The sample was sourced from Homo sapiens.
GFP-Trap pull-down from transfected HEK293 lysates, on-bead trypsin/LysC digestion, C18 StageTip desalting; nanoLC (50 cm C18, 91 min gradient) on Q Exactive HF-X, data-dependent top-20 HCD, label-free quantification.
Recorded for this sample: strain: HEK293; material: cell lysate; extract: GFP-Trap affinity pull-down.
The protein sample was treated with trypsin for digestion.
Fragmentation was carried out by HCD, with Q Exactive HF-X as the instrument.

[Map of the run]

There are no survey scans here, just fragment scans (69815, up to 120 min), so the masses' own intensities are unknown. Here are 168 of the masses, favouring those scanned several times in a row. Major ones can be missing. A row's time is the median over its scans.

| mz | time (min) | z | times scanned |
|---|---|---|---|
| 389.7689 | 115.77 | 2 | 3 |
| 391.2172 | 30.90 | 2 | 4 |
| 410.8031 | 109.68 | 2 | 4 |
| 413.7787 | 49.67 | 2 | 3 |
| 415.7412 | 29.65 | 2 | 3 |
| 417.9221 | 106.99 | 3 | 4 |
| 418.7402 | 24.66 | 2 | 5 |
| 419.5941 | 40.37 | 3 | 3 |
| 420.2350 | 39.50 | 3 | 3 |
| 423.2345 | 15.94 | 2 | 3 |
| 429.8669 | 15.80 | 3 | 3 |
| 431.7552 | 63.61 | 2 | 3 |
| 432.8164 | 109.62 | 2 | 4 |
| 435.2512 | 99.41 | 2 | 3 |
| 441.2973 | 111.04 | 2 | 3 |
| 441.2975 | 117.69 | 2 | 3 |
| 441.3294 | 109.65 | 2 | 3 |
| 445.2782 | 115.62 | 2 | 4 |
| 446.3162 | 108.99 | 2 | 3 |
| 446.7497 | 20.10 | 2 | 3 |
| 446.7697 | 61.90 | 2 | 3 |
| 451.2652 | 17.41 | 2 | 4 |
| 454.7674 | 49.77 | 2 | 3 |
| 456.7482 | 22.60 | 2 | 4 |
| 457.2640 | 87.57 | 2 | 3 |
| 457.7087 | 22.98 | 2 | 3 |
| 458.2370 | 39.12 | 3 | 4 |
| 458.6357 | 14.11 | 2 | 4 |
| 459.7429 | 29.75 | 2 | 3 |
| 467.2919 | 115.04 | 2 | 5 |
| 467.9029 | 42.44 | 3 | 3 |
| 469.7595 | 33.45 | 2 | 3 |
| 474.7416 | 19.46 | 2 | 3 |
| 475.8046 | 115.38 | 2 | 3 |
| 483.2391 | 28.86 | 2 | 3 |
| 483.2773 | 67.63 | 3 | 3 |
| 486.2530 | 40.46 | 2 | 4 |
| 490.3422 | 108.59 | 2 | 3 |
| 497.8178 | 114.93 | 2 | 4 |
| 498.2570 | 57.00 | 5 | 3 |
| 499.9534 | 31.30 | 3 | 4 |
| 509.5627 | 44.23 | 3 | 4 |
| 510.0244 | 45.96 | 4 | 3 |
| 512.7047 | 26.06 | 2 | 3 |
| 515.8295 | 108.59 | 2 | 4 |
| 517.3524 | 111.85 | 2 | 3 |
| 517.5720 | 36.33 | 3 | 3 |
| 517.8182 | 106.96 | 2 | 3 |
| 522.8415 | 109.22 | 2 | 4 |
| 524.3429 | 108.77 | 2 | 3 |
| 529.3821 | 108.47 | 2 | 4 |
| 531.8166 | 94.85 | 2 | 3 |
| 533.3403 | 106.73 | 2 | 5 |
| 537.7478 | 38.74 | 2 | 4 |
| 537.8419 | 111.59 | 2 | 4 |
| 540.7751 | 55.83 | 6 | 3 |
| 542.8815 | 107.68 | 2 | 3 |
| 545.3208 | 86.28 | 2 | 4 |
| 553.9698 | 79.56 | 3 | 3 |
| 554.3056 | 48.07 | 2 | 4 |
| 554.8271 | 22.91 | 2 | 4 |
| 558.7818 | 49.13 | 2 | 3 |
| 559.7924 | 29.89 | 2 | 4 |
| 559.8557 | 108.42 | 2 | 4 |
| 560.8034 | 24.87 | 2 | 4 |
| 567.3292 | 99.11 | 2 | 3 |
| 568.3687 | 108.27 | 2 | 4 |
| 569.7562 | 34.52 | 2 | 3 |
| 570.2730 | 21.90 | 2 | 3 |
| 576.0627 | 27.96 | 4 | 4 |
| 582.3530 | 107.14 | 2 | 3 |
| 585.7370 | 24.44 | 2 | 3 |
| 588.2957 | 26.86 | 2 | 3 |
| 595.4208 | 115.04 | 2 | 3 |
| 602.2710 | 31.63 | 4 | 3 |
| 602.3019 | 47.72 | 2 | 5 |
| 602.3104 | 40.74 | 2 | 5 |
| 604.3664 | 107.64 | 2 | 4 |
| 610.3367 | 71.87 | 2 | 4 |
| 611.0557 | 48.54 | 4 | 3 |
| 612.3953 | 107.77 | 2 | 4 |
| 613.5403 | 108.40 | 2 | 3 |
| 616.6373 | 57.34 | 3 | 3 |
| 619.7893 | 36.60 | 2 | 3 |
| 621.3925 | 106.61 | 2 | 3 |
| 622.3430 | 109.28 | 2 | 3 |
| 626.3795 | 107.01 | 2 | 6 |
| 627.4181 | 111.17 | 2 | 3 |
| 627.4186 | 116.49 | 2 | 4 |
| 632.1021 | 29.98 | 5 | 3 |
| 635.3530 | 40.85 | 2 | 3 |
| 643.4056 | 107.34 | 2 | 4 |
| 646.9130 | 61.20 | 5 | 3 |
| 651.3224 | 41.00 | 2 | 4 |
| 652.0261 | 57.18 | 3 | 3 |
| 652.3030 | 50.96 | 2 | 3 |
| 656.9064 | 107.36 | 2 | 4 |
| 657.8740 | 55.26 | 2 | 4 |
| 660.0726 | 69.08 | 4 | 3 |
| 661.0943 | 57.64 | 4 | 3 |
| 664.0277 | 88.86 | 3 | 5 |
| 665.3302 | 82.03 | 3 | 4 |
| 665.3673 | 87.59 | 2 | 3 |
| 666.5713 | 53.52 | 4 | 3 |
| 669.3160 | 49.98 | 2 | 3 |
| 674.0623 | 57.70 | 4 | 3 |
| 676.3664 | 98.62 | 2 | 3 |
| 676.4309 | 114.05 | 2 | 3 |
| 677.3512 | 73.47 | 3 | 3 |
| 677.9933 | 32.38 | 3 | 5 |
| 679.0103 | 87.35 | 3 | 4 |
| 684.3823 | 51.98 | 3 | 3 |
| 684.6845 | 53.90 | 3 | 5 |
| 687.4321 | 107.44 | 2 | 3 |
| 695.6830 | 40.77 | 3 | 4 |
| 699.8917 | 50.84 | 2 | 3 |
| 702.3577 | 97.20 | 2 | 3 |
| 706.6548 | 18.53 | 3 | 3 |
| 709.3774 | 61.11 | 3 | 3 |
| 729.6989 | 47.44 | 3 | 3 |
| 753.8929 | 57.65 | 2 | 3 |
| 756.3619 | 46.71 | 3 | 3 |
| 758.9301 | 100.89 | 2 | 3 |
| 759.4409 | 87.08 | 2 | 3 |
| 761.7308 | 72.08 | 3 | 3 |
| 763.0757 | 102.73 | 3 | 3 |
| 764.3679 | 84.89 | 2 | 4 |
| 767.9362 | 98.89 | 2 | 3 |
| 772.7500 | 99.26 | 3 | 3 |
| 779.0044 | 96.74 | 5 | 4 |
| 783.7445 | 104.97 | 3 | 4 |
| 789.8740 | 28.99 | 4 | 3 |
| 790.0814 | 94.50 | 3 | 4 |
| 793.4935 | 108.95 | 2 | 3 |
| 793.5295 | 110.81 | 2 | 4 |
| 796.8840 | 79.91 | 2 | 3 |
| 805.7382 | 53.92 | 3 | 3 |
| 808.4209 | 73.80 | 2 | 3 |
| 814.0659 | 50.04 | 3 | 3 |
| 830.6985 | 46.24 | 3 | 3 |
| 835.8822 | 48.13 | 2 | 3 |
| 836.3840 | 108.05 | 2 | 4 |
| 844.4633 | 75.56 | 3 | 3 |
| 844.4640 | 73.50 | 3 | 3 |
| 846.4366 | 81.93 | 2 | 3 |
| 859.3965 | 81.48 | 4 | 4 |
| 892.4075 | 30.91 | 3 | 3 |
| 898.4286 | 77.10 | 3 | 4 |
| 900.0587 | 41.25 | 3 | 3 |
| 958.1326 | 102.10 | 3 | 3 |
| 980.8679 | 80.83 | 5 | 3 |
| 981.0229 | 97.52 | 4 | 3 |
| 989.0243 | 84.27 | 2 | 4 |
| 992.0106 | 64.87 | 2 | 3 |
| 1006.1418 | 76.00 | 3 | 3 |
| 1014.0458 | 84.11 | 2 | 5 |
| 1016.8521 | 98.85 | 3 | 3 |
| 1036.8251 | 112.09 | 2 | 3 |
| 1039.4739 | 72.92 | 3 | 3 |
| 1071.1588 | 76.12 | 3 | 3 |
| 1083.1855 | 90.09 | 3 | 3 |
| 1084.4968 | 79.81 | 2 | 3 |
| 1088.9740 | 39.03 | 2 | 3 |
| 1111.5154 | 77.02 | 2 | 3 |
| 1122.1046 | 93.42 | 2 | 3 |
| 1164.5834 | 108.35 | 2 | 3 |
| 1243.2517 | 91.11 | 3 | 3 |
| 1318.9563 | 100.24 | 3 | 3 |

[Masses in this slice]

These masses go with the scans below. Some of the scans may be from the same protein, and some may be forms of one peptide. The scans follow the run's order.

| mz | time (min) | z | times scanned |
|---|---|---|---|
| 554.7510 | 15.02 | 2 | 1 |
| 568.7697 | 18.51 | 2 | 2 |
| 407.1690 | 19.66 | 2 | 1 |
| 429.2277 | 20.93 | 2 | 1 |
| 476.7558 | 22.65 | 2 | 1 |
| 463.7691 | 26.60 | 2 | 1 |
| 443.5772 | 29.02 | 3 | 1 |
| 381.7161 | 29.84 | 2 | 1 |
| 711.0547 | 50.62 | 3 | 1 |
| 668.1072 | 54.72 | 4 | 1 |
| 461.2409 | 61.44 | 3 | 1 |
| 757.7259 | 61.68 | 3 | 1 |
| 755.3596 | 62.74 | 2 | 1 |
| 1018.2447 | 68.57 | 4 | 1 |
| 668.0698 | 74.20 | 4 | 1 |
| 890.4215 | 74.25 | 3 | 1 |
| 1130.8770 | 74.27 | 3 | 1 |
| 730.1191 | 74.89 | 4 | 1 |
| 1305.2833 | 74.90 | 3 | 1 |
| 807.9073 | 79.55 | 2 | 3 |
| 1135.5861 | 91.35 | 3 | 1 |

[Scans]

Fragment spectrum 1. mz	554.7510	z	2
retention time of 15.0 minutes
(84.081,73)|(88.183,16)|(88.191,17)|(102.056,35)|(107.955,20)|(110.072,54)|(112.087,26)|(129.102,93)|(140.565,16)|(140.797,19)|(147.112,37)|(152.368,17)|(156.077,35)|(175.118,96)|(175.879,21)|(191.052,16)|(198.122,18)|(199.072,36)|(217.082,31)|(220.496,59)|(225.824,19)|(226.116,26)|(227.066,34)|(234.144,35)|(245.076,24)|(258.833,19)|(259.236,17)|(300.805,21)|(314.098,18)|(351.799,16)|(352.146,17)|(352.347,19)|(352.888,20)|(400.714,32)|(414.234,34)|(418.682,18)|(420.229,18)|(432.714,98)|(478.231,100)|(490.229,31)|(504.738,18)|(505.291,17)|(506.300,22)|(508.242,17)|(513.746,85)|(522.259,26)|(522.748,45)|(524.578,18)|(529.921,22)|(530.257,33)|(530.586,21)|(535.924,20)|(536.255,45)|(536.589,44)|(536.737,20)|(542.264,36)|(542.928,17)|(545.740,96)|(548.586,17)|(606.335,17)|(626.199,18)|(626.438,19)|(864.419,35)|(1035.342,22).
Likeliest peptide: EDSGNKPM[+15.9949]SK
Probability correct: 99%
Other contenders: none
From: Survival of motor neuron-related-splicing factor 30 (SMNDC1, O75940)
Peak labels: y1 = 147.112, y2 = 234.144, y4 = 478.231, y8 = 864.419, y8++ = 432.714, y9++ = 490.229, b2 = 245.076, y1-H2O = 129.102, y4-CH4SO = 414.234, y8-CH4SO++ = 400.714, b2-H2O = 227.066, b3-H2O = 314.098, a1 = 102.056, a2 = 217.082, p-CH4SO++ = 522.748, p-H2O++ = 545.740, immonium K-NH3 = 84.081

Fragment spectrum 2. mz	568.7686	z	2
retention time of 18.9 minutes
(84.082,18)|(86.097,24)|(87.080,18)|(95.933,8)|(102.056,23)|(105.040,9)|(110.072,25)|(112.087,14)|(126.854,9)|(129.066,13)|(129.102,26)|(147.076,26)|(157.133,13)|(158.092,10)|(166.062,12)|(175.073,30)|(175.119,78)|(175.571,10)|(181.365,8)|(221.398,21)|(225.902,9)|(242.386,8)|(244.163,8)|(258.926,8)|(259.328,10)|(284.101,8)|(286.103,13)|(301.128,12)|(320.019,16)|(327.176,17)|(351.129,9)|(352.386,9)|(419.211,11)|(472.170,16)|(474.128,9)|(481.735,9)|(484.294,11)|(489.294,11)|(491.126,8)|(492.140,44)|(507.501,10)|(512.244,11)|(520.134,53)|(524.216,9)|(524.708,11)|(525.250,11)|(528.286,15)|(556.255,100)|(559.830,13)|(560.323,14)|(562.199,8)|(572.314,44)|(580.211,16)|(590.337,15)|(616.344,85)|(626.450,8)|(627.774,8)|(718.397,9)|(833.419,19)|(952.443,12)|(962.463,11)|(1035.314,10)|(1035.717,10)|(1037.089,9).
Likeliest peptide: SSEDQTWKR
Probability correct: 99%
Other contenders: none
From: Zinc finger CCCH domain-containing protein 7B (ZC3H7B, Q9UGR2)
Peak labels: y1 = 175.119, y3 = 489.294, y4 = 590.337, y5 = 718.397, y6 = 833.419, y7 = 962.463, y7++ = 481.735, y8++ = 525.250, b2 = 175.073, y1-NH3 = 158.092, b3-H2O = 286.103, a2 = 147.076, immonium K-NH3 = 84.082, immonium E = 102.056, immonium R-NH3 = 112.087

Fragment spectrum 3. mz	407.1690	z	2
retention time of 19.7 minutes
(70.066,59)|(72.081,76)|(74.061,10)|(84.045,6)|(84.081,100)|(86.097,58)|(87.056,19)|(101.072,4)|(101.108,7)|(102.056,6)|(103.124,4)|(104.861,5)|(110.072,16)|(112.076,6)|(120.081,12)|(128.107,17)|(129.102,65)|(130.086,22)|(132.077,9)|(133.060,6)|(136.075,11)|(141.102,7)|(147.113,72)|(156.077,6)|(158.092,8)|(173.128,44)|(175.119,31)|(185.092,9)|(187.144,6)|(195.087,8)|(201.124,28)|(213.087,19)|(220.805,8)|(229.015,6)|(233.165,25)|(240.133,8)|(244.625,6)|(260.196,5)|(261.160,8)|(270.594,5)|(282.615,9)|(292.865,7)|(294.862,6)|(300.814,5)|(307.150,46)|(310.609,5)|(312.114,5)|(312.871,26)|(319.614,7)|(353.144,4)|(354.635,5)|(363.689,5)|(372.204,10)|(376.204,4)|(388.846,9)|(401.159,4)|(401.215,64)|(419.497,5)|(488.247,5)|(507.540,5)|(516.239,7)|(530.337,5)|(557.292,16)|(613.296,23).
Likeliest peptide: unassigned

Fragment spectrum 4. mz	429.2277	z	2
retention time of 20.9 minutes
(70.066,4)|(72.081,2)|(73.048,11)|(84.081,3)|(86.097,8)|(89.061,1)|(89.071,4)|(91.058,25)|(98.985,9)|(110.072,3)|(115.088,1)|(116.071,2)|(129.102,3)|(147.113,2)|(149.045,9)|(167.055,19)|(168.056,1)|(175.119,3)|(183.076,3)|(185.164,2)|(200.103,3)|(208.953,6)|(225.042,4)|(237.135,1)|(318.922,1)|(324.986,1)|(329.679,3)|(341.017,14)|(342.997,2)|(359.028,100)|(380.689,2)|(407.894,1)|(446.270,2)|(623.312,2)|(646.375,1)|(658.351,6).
Likeliest peptide: AQPDAISR
Probability correct: 90%
Other contenders: none
From: Myotubularin-related protein 5 (SBF1, O95248)
Peak labels: y1 = 175.119, y4 = 446.270, y6 = 658.351, y6++ = 329.679, b2 = 200.103, b2-NH3 = 183.076, immonium P = 70.066, immonium L/I = 86.097

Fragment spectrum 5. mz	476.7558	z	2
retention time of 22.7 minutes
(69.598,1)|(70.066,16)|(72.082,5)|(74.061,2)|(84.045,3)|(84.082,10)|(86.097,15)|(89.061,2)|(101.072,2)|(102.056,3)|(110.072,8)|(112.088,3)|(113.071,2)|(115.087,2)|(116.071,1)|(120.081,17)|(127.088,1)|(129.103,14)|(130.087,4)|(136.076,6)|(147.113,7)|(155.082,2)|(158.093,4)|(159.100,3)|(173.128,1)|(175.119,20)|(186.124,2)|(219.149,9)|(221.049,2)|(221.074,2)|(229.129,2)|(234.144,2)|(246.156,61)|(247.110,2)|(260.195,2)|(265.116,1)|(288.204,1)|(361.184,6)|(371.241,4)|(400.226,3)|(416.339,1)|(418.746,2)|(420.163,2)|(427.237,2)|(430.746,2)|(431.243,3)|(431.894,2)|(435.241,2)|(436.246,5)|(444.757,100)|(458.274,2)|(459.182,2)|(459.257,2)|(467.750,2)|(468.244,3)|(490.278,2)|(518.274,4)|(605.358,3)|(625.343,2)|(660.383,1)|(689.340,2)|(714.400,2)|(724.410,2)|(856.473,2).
Likeliest peptide: no peptide assigned

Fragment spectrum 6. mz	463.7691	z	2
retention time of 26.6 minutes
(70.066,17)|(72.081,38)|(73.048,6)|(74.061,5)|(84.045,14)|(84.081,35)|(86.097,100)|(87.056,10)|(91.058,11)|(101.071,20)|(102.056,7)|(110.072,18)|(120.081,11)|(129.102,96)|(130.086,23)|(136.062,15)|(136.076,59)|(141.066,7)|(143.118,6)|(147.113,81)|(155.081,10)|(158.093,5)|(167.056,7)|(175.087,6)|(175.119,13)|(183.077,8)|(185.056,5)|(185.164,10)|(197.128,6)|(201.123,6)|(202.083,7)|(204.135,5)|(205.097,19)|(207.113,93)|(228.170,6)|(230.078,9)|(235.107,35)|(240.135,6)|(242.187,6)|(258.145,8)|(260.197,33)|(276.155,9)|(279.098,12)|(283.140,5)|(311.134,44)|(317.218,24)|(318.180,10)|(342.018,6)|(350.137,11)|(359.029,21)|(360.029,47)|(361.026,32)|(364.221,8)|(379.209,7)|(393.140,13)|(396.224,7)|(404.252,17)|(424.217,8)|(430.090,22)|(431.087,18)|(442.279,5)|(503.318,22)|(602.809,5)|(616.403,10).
Likeliest peptide: [-17.0265]-QAQIVKEK
Probability correct: 99%
Other contenders: none
From: Gamma-taxilin (TXLNG, Q9NUQ3)
Peak labels: y1 = 147.113, y2 = 276.155, y3 = 404.252, y4 = 503.318, y5 = 616.403, b2 = 183.077, b3 = 311.134, b4 = 424.217, y1-H2O = 129.102, y1-NH3 = 130.086, y2-H2O = 258.145, y6-NH3++ = 364.221, a1 = 84.045, a2 = 155.081, a3 = 283.140, a4 = 396.224, immonium V = 72.081, immonium K-NH3 = 84.081, immonium L/I = 86.097, immonium Q = 101.071, immonium E = 102.056

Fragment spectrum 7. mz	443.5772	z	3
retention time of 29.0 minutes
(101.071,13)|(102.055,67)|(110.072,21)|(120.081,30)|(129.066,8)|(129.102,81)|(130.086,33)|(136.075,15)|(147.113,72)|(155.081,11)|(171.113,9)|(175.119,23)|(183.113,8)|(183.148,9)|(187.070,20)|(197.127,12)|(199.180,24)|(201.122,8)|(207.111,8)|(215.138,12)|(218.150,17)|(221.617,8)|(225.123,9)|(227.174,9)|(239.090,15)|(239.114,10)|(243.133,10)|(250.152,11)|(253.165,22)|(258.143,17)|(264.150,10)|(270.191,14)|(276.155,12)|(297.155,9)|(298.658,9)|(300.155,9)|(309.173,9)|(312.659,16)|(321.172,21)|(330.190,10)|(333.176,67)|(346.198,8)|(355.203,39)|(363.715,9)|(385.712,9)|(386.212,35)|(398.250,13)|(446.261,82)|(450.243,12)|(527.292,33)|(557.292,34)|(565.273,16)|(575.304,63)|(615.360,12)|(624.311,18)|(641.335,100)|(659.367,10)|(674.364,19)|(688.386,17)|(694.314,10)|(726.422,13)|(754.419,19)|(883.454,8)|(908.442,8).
Likeliest peptide: LRQENIELGEK
Probability correct: 99%
Other contenders: none
From: Gamma-taxilin (TXLNG, Q9NUQ3)
Peak labels: y1 = 147.113, y2 = 276.155, y3 = 333.176, y4 = 446.261, y5 = 575.304, y6 = 688.386, b2 = 270.191, b3 = 398.250, b4 = 527.292, b4++ = 264.150, b5 = 641.335, b5++ = 321.172, b6 = 754.419, b7 = 883.454, y1-H2O = 129.102, y1-NH3 = 130.086, y2-H2O = 258.143, y5-H2O = 557.292, b2-NH3 = 253.165, b5-NH3 = 624.311, b5-NH3++ = 312.659, a6 = 726.422, internal-LG = 171.113, internal-GE = 187.070, internal-IE-CO = 215.138, internal-IE-H2O = 225.123, internal-IE = 243.133, internal-ELG = 300.155, immonium Q = 101.071, immonium E = 102.055
Probable co-eluting peptide: GQTHTLEDFQR, charge 3, m/z 444.55; its peaks: y1 = 175.119, y3 = 450.243, y4 = 565.273, y5 = 694.314, y7 = 908.442

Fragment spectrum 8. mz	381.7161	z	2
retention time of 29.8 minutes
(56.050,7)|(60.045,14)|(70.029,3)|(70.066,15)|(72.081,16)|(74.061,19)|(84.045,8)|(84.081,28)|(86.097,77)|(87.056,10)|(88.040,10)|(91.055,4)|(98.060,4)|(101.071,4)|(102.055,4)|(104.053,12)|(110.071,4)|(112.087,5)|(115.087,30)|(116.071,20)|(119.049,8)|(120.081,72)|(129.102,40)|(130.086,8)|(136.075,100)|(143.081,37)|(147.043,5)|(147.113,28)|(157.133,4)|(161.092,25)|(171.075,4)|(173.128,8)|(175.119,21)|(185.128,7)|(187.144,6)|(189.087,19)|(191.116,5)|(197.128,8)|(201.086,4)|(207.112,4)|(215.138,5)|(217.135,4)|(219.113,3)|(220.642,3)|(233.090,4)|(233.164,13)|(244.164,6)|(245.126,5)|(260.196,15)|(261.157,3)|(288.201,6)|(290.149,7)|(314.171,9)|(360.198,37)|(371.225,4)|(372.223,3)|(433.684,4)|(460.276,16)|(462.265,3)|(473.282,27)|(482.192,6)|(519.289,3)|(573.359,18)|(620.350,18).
Likeliest peptide: AAFLGQR
Probability correct: 85%
Other contenders: none
From: Myotubularin-related protein 5 (SBF1, O95248)
Peak labels: y1 = 175.119, y3 = 360.198, y4 = 473.282, y5 = 620.350, b2 = 143.081, b3 = 290.149, a2 = 115.087, immonium Q-NH3 = 84.045, immonium L/I = 86.097, immonium Q = 101.071, immonium R-NH3 = 112.087, immonium F = 120.081

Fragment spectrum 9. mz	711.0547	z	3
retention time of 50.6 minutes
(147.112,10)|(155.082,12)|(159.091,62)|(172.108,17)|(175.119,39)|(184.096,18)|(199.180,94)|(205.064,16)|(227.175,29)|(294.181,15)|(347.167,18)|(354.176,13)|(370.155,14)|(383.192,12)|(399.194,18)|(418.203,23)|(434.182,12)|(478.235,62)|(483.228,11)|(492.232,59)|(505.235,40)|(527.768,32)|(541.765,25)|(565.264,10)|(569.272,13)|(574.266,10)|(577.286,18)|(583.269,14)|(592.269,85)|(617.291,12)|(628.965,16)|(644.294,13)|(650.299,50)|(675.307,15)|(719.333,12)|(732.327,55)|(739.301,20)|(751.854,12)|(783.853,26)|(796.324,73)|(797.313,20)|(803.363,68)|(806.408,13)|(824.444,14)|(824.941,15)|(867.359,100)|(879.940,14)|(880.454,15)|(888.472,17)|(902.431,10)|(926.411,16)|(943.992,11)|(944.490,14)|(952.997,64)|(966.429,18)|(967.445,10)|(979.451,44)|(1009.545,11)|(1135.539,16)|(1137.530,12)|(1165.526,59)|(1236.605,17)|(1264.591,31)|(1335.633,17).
Likeliest peptide: LIEQYALREEHIDKVFK
Probability correct: 90%
Other contenders: none
From: Gamma-taxilin (TXLNG, Q9NUQ3)
Peak labels: y1 = 147.112, y2 = 294.181, y13++ = 824.444, y14++ = 888.472, y15++ = 952.997, y16++ = 1009.545, b2 = 227.175, y15-H2O++ = 943.992, y15-NH3++ = 944.490, a2 = 199.180, y13++ M+1 = 824.941

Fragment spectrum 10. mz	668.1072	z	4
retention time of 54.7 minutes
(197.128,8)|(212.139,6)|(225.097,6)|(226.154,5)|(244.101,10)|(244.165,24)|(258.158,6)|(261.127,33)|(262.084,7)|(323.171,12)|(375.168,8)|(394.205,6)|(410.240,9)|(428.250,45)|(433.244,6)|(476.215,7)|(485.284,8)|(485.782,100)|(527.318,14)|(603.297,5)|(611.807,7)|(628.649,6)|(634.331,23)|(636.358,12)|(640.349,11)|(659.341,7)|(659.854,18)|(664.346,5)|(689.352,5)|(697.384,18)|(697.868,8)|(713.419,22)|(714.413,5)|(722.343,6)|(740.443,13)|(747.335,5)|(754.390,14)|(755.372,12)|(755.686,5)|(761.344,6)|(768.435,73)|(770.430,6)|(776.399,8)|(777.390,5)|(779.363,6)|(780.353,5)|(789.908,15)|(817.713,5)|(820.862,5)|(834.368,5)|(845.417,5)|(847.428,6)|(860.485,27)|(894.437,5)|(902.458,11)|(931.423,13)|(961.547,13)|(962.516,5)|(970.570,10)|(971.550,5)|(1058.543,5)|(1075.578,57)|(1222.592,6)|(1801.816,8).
Likeliest peptide: LAGRDALAPPQANGGPPDPGFLRPQR at M+1
Probability correct: 90%
Other contenders: none
From: Myotubularin-related protein 5 (SBF1, O95248)
Peak labels: y8++ = 485.782, y11++ = 640.349, y14++ = 754.390, y15++ = 789.908, y17++ = 902.458, y18+++ = 634.331, b8 = 768.435, b9++ = 433.244, y12-H2O++ = 659.854, y16-NH3++ = 845.417, a8 = 740.443, internal-PPQ = 323.171, internal-APPQ = 394.205

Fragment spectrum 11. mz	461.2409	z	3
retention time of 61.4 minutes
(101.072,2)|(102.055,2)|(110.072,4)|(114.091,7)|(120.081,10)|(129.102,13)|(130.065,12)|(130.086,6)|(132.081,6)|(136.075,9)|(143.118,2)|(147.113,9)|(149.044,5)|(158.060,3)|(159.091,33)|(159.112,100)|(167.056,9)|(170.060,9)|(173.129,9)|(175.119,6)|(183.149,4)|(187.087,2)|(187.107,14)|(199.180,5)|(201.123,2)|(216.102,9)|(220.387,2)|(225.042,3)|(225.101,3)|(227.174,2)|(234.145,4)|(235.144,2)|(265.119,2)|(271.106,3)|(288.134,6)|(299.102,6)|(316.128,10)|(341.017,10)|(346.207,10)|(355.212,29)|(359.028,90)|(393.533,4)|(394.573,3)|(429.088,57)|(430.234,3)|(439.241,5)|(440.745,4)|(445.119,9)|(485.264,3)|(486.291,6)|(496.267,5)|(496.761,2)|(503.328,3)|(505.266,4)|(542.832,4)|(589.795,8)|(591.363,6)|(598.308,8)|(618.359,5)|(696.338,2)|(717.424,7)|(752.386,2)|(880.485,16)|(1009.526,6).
Likeliest peptide: SVWEYVDRLSK
Probability correct: 99%
Other contenders: none
From: Myotubularin-related protein 5 (SBF1, O95248)
Peak labels: y1 = 147.113, y2 = 234.145, y4 = 503.328, y5 = 618.359, y6 = 717.424, y7 = 880.485, y7++ = 440.745, y8 = 1009.526, y8++ = 505.266, y9++ = 598.308, b2 = 187.107, y1-H2O = 129.102, y1-NH3 = 130.086, y8-H2O++ = 496.267, y8-NH3++ = 496.761, y9-NH3++ = 589.795, a2 = 159.112, immonium E = 102.055, immonium Y = 136.075, immonium W = 159.091

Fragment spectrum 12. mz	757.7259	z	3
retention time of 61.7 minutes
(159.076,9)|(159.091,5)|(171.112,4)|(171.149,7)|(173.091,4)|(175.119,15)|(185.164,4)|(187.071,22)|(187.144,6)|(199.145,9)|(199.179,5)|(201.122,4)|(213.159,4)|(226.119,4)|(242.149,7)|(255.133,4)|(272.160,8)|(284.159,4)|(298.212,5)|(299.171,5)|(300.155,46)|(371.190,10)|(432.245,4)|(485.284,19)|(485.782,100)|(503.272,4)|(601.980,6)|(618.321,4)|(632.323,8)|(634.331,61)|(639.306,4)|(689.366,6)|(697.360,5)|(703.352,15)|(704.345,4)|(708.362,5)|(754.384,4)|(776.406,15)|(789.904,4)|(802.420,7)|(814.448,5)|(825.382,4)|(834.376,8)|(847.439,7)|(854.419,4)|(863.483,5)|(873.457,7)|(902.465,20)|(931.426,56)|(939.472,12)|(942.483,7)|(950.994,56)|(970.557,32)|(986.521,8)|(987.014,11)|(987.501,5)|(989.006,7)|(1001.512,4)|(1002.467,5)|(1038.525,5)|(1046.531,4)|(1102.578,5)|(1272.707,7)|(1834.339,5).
Likeliest peptide: DALAPPQANGGPPDPGFLRPQR
Probability correct: 90%
Other contenders: none
From: Myotubularin-related protein 5 (SBF1, O95248)
Peak labels: y1 = 175.119, y8 = 970.557, y8++ = 485.782, y13++ = 697.360, y14++ = 754.384, y15++ = 789.904, y17++ = 902.465, y18++ = 950.994, y19++ = 986.521, b2 = 187.071, b3 = 300.155, b4 = 371.190, y18-NH3++ = 942.483, a2 = 159.076, a3 = 272.160, internal-PQ = 226.119, y19++ M+1 = 987.014

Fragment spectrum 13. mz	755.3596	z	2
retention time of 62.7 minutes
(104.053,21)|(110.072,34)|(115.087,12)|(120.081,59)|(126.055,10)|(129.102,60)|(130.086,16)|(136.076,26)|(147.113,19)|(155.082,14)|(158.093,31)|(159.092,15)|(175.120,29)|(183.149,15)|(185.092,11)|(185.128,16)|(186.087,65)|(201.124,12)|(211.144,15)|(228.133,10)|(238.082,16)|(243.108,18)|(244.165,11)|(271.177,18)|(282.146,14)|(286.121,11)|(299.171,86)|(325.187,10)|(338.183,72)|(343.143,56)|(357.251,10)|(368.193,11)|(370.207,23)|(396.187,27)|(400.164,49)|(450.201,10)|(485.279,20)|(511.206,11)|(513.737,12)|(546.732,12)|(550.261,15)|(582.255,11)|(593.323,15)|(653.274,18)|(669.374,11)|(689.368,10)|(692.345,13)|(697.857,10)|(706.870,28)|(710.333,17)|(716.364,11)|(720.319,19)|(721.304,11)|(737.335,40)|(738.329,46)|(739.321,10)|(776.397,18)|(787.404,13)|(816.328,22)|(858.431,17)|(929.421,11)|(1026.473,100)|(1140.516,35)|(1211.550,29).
Likeliest peptide: NALANPLYCPDYR
Probability correct: 99%
Other contenders: none
From: Cytochrome b-c1 complex subunit 2, mitochondrial (UQCRC2, P22695)
Peak labels: y1 = 175.120, y2 = 338.183, y4 = 550.261, y5 = 653.274, y6 = 816.328, y7 = 929.421, y8 = 1026.473, y8++ = 513.737, y9 = 1140.516, y10 = 1211.550, b2 = 186.087, b3 = 299.171, b4 = 370.207, y6-NH3++ = 400.164, b3-NH3 = 282.146, a2 = 158.093, a3 = 271.177, internal-PL-CO = 183.149, internal-AL = 185.128, internal-PL = 211.144, internal-NPL = 325.187, immonium Y = 136.076

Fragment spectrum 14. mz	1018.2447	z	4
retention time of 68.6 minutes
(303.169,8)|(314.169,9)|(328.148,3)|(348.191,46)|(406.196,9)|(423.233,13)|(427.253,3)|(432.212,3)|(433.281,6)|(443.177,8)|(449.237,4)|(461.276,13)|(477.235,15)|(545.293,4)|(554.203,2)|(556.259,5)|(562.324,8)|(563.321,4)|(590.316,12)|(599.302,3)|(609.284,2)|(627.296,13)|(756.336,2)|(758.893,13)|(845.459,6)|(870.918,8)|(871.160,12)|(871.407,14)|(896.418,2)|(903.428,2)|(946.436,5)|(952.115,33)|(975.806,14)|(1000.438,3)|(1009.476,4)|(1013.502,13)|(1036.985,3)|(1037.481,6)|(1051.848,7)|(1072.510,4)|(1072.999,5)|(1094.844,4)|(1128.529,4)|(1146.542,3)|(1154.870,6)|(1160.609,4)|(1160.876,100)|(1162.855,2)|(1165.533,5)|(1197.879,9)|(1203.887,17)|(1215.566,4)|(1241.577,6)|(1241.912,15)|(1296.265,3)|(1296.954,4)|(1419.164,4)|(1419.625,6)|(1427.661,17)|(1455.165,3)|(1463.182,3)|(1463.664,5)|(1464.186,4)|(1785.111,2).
Likeliest peptide: ALYLEPTEDLAPAQEVGEAPSQEDERSALDVASEQRR
Probability correct: 90%
Other contenders: none
From: Myotubularin-related protein 5 (SBF1, O95248)
Peak labels: y7 = 845.459, y7++ = 423.233, y13++ = 758.893, y18++ = 1036.985, y19++ = 1072.510, y21++ = 1165.533, y26++ = 1427.661, y26+++ = 952.115, y27++ = 1463.182, y27+++ = 975.806, y28+++ = 1013.502, y29+++ = 1051.848, y30+++ = 1094.844, y31+++ = 1128.529, y32+++ = 1160.876, y33+++ = 1203.887, y34+++ = 1241.577, b3 = 348.191, b4 = 461.276, b5 = 590.316, b27++ = 1463.664, y26-NH3++ = 1419.164, b27-NH3++ = 1455.165, internal-EPT = 328.148, internal-YLE = 406.196, internal-PTED = 443.177, internal-PTEDL = 556.259, internal-PTEDLA = 627.296, y18++ M+1 = 1037.481, y34+++ M+1 = 1241.912

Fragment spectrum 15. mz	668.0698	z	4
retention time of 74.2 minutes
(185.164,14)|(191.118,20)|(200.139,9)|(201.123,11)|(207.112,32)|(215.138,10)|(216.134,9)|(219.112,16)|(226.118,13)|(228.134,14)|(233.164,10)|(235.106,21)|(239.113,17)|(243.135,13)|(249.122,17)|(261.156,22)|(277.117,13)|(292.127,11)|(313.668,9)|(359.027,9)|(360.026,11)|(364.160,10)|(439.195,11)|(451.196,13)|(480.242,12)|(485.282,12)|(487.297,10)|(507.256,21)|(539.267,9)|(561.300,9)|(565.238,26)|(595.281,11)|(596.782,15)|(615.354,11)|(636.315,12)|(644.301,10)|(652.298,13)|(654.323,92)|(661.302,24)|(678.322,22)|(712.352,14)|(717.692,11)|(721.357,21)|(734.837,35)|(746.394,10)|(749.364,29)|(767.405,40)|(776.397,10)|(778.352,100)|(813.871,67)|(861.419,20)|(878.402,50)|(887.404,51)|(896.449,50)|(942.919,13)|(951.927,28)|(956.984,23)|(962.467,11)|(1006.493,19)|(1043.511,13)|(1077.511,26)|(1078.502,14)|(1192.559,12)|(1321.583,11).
Likeliest peptide: SKGYAFIEFASFEDAKEALNSCNK
Probability correct: 99%
Other contenders: none
From: Nucleolin (NCL, P19338)
Peak labels: y2 = 261.156, y3 = 364.160, y4 = 451.196, y5 = 565.238, y6 = 678.322, y7 = 749.364, y8 = 878.402, y9 = 1006.493, y10++ = 539.267, y11 = 1192.559, y11++ = 596.782, y12++ = 661.302, y13++ = 734.837, y14++ = 778.352, y15++ = 813.871, y16++ = 887.404, y17++ = 951.927, y23+++ = 861.419, b2 = 216.134, b5 = 507.256, b6 = 654.323, b7 = 767.405, b8 = 896.449, b9 = 1043.511, y12-H2O++ = 652.298, y17-H2O++ = 942.919, b6-H2O = 636.315, internal-AF-CO = 191.118, internal-AK = 200.139, internal-YA-CO = 207.112, internal-IE-CO = 215.138, internal-AF = 219.112, internal-LN = 228.134, internal-YA = 235.106, internal-IE = 243.135, internal-EF-CO = 249.122, internal-EF = 277.117, internal-GYA = 292.127, internal-GYAF = 439.195

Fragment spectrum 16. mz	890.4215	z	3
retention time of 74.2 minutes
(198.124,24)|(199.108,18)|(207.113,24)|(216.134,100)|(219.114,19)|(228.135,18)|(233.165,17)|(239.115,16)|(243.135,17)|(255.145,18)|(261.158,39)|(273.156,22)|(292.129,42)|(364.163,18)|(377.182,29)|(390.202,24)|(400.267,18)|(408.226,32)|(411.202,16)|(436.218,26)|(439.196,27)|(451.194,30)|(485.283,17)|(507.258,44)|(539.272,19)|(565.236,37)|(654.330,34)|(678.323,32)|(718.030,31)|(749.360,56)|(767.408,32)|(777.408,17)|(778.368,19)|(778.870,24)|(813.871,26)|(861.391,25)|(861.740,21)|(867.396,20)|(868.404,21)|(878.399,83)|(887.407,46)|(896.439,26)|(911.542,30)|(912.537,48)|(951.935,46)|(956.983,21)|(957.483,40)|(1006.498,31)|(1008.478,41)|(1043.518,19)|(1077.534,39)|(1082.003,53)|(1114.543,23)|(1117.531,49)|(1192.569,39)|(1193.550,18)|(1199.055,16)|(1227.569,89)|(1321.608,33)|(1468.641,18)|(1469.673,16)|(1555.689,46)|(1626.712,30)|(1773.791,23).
Same neutral mass as scan 15, in a different charge state and at about the same time. Recurring here: scan 15's y8, y9, y10++, y11, y14++, y15++, y16++ and y17++.
Likeliest peptide: SKGYAFIEFASFEDAKEALNSCNK
Probability correct: 99%
Other contenders: none
From: Nucleolin (NCL, P19338)
Peak labels: y2 = 261.158, y3 = 364.163, y4 = 451.194, y5 = 565.236, y6 = 678.323, y7 = 749.360, y8 = 878.399, y9 = 1006.498, y10 = 1077.534, y10++ = 539.272, y11 = 1192.569, y12 = 1321.608, y14 = 1555.689, y14++ = 778.368, y15 = 1626.712, y15++ = 813.871, y16 = 1773.791, y16++ = 887.407, y17++ = 951.935, y18++ = 1008.478, y19++ = 1082.003, y20++ = 1117.531, y21++ = 1199.055, y22++ = 1227.569, b2 = 216.134, b3 = 273.156, b4 = 436.218, b5 = 507.258, b6 = 654.330, b7 = 767.408, b8 = 896.439, b9 = 1043.518, b10 = 1114.543, y8-NH3 = 861.391, b2-H2O = 198.124, b2-NH3 = 199.108, b3-H2O = 255.145, a4 = 408.226, internal-AF = 219.114, internal-LN = 228.135, internal-IE = 243.135, internal-GYA = 292.129, internal-FIE = 390.202, internal-GYAF = 439.196, y14++ M+1 = 778.870

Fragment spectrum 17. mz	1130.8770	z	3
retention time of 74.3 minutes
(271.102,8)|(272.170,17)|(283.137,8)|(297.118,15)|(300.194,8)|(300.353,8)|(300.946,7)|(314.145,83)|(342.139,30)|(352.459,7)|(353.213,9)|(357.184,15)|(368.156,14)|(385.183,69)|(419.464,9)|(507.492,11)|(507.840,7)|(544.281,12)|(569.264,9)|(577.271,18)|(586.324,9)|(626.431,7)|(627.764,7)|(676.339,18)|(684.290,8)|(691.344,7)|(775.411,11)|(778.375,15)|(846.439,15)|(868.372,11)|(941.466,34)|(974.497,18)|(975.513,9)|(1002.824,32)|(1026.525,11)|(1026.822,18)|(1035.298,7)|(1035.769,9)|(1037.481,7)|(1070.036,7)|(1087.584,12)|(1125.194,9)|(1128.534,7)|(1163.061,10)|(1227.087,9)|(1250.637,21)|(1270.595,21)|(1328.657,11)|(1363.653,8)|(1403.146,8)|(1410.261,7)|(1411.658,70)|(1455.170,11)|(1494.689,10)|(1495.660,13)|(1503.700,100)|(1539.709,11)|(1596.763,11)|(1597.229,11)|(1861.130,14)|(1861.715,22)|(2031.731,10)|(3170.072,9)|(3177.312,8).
Likeliest peptide: AQNAPSPGQSQADSSSLEQEKYLQAVVSSMPR
Probability correct: 99%
Other contenders: none
From: Myotubularin-related protein 5 (SBF1, O95248)
Peak labels: y2 = 272.170, y5 = 577.271, y6 = 676.339, y7 = 775.411, y8 = 846.439, y9 = 974.497, y10 = 1087.584, y11 = 1250.637, y18++ = 1026.525, y19++ = 1070.036, y21++ = 1163.061, y22++ = 1227.087, y23++ = 1270.595, y26++ = 1411.658, y27++ = 1455.170, y28++ = 1503.700, b3 = 314.145, b4 = 385.183, b6 = 569.264, b29++ = 1494.689, y26-NH3++ = 1403.146, b3-NH3 = 297.118, b4-NH3 = 368.156, b16-H2O = 1495.660, a4 = 357.184, p-NH3+++ = 1125.194, internal-NAP = 283.137

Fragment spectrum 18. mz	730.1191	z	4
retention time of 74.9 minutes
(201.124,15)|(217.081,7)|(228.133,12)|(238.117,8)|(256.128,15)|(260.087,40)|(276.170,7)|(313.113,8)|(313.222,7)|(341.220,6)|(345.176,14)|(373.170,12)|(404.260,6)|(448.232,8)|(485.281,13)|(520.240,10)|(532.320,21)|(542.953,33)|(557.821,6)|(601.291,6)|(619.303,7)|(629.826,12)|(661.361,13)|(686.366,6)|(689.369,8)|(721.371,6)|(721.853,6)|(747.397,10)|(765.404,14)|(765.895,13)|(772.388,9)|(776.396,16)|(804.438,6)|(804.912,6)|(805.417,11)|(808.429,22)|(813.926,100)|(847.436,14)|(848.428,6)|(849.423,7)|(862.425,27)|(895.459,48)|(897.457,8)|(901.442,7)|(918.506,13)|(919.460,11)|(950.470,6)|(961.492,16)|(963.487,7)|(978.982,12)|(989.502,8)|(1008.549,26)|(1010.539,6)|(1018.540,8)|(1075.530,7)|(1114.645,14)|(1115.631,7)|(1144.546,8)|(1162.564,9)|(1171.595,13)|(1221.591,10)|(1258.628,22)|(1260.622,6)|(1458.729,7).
Likeliest peptide: SGDIFKVDVGGSEPASLSYLSFEGATKR
Probability correct: 99%
Other contenders: none
From: Exosome complex component RRP40 (EXOSC3, Q9NQT5)
Peak labels: y3 = 404.260, y5 = 532.320, y6 = 661.361, y7 = 808.429, y8 = 895.459, y8++ = 448.232, y9 = 1008.549, y10 = 1171.595, y11 = 1258.628, y11++ = 629.826, y12++ = 686.366, y14++ = 765.404, y15++ = 813.926, y15+++ = 542.953, y18++ = 950.470, y19++ = 978.982, b3 = 260.087, b4 = 373.170, b5 = 520.240, b7 = 747.397, b8 = 862.425, b9 = 961.492, b11 = 1075.530, b12 = 1162.564, y13-NH3++ = 721.371, y15-H2O++ = 804.912, y15-NH3++ = 805.417, b12-H2O = 1144.546, b15-NH3++ = 721.853, a4 = 345.176, internal-SL = 201.124, internal-SE = 217.081, internal-PAS-H2O = 238.117, internal-PAS = 256.128, internal-FK = 276.170, internal-PASLSY = 619.303

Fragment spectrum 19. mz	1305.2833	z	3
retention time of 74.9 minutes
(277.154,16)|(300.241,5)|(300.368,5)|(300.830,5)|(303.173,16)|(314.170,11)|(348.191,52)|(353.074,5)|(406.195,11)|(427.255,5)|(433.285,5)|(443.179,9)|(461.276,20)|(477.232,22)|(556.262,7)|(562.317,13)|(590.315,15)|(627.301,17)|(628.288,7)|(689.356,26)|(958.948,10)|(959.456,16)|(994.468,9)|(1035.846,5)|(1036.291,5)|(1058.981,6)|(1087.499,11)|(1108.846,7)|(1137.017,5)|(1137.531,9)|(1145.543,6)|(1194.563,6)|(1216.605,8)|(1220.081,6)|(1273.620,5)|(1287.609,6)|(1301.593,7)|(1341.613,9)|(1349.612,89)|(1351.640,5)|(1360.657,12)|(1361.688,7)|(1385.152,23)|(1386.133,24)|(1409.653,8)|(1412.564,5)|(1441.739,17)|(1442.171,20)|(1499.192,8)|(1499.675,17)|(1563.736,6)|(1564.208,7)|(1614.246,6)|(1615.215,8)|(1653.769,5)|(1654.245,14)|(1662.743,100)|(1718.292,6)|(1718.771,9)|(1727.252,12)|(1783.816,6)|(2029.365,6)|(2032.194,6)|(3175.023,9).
Compared with scan 14, the neutral mass is about 156.12 Da lighter. The peaks in common include that scan's b3, b4 and b5. Shifted by that mass, divided by the ion's charge: that scan's y19++ to 994.468 (y18++ here), y26++ to 1349.612 (y25++ here).
Likeliest peptide: ALYLEPTEDLAPAQEVGEAPSQEDERSALDVASEQR
Probability correct: 90%
Other contenders: none
From: Myotubularin-related protein 5 (SBF1, O95248)
Peak labels: y2 = 303.173, y6 = 689.356, y12 = 1360.657, y17++ = 958.948, y18++ = 994.468, y19++ = 1058.981, y20++ = 1087.499, y21++ = 1137.017, y25++ = 1349.612, y26++ = 1385.152, y29++ = 1563.736, y30++ = 1614.246, y33++ = 1783.816, b3 = 348.191, b4 = 461.276, b5 = 590.315, b11 = 1216.605, b28++ = 1499.192, y31-NH3++ = 1654.245, y32-H2O++ = 1718.292, y32-NH3++ = 1718.771, b31-H2O++ = 1653.769, internal-LY = 277.154, internal-YLE = 406.195, internal-PTED = 443.179, internal-PTEDL = 556.262, internal-PTEDLA = 627.301, y17++ M+1 = 959.456

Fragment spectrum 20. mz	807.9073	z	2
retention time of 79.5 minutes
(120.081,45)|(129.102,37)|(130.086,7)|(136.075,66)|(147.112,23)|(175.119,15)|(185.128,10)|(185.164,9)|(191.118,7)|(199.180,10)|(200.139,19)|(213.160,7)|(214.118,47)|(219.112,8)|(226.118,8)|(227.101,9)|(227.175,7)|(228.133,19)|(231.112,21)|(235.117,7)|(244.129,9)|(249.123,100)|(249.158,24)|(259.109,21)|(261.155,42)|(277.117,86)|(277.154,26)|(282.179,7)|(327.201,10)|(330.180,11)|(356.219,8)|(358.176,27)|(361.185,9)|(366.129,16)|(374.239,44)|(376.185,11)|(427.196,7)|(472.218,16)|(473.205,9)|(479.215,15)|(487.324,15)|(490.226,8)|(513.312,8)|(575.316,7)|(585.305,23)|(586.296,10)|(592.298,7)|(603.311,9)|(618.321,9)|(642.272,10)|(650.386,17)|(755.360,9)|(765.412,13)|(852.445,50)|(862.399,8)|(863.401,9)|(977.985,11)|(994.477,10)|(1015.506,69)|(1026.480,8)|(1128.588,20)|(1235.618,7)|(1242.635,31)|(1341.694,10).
Likeliest peptide: unknown

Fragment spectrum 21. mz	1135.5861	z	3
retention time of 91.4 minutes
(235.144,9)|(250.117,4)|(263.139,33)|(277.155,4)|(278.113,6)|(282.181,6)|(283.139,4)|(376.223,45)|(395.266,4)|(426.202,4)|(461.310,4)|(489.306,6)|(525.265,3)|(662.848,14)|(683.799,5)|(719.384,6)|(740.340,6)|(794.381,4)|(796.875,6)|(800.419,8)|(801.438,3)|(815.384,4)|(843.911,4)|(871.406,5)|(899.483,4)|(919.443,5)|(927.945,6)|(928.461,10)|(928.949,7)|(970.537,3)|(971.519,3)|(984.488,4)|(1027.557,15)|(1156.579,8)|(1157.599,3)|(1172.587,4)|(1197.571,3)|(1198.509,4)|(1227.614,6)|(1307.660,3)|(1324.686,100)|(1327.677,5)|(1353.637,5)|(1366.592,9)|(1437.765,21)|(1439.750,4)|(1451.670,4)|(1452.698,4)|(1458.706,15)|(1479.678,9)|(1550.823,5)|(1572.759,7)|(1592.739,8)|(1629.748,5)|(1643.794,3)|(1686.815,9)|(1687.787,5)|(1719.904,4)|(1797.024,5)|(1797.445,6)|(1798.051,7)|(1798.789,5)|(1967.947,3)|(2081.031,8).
Likeliest peptide: VYLLPDGREEGAGGSAGGPALLPAEGAVFLTTYR
Probability correct: 90%
Other contenders: none
From: Myotubularin-related protein 5 (SBF1, O95248)
Peak labels: y6 = 800.419, y7 = 899.483, y8 = 970.537, y9 = 1027.557, y10 = 1156.579, y11 = 1227.614, y12 = 1324.686, y12++ = 662.848, y13 = 1437.765, y13++ = 719.384, y14 = 1550.823, y30++ = 1458.706, b2 = 263.139, b3 = 376.223, b4 = 489.306, b10 = 1172.587, b16 = 1572.759, b17 = 1629.748, b17++ = 815.384, b18 = 1686.815, b18++ = 843.911, b20++ = 927.945, b21 = 1967.947, b21++ = 984.488, b22 = 2081.031, y12-NH3 = 1307.660, b20-NH3++ = 919.443, a2 = 235.144, a4 = 461.310, internal-YL = 277.155, internal-PAL = 282.181, internal-AGGP = 283.139, internal-PALL = 395.266, internal-PAEGAV = 525.265

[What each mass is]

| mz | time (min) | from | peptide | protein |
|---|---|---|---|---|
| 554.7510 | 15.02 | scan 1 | EDSGNKPM[+15.9949]SK | SMNDC1 |
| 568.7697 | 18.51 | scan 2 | SSEDQTWKR | ZC3H7B |
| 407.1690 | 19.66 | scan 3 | unlabelled | - |
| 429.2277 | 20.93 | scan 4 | AQPDAISR | SBF1 |
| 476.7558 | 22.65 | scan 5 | unlabelled | - |
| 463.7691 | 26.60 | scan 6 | [-17.0265]-QAQIVKEK | TXLNG |
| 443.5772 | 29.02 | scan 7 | LRQENIELGEK | TXLNG |
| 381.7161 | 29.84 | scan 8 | AAFLGQR | SBF1 |
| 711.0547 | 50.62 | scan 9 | LIEQYALREEHIDKVFK | TXLNG |
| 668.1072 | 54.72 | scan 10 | LAGRDALAPPQANGGPPDPGFLRPQR at M+1 | SBF1 |
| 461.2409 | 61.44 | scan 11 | SVWEYVDRLSK | SBF1 |
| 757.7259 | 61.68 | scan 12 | DALAPPQANGGPPDPGFLRPQR | SBF1 |
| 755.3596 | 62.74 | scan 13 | NALANPLYCPDYR | UQCRC2 |
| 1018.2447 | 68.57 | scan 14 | ALYLEPTEDLAPAQEVGEAPSQEDERSALDVASEQRR | SBF1 |
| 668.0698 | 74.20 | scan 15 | SKGYAFIEFASFEDAKEALNSCNK | NCL |
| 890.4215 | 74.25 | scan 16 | SKGYAFIEFASFEDAKEALNSCNK | NCL |
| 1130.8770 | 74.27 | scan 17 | AQNAPSPGQSQADSSSLEQEKYLQAVVSSMPR | SBF1 |
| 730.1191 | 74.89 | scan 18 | SGDIFKVDVGGSEPASLSYLSFEGATKR | EXOSC3 |
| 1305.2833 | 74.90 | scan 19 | ALYLEPTEDLAPAQEVGEAPSQEDERSALDVASEQR | SBF1 |
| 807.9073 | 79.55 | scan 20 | unlabelled | - |
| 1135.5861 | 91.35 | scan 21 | VYLLPDGREEGAGGSAGGPALLPAEGAVFLTTYR | SBF1 |

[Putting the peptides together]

- Scans 4, 8, 10, 11, 12, 14, 17, 19 and 21: 9 peptides of Myotubularin-related protein 5 (SBF1, O95248). These scans cover residues 403-409, 697-733, 903-936, 1224-1255, 1299-1324, 1553-1563 and 1646-1653 of its 1868 residues.
- Scans 6, 7 and 9: 3 peptides of Gamma-taxilin (TXLNG, Q9NUQ3). These scans cover residues 184-191, 265-275 and 279-295 of its 528 residues.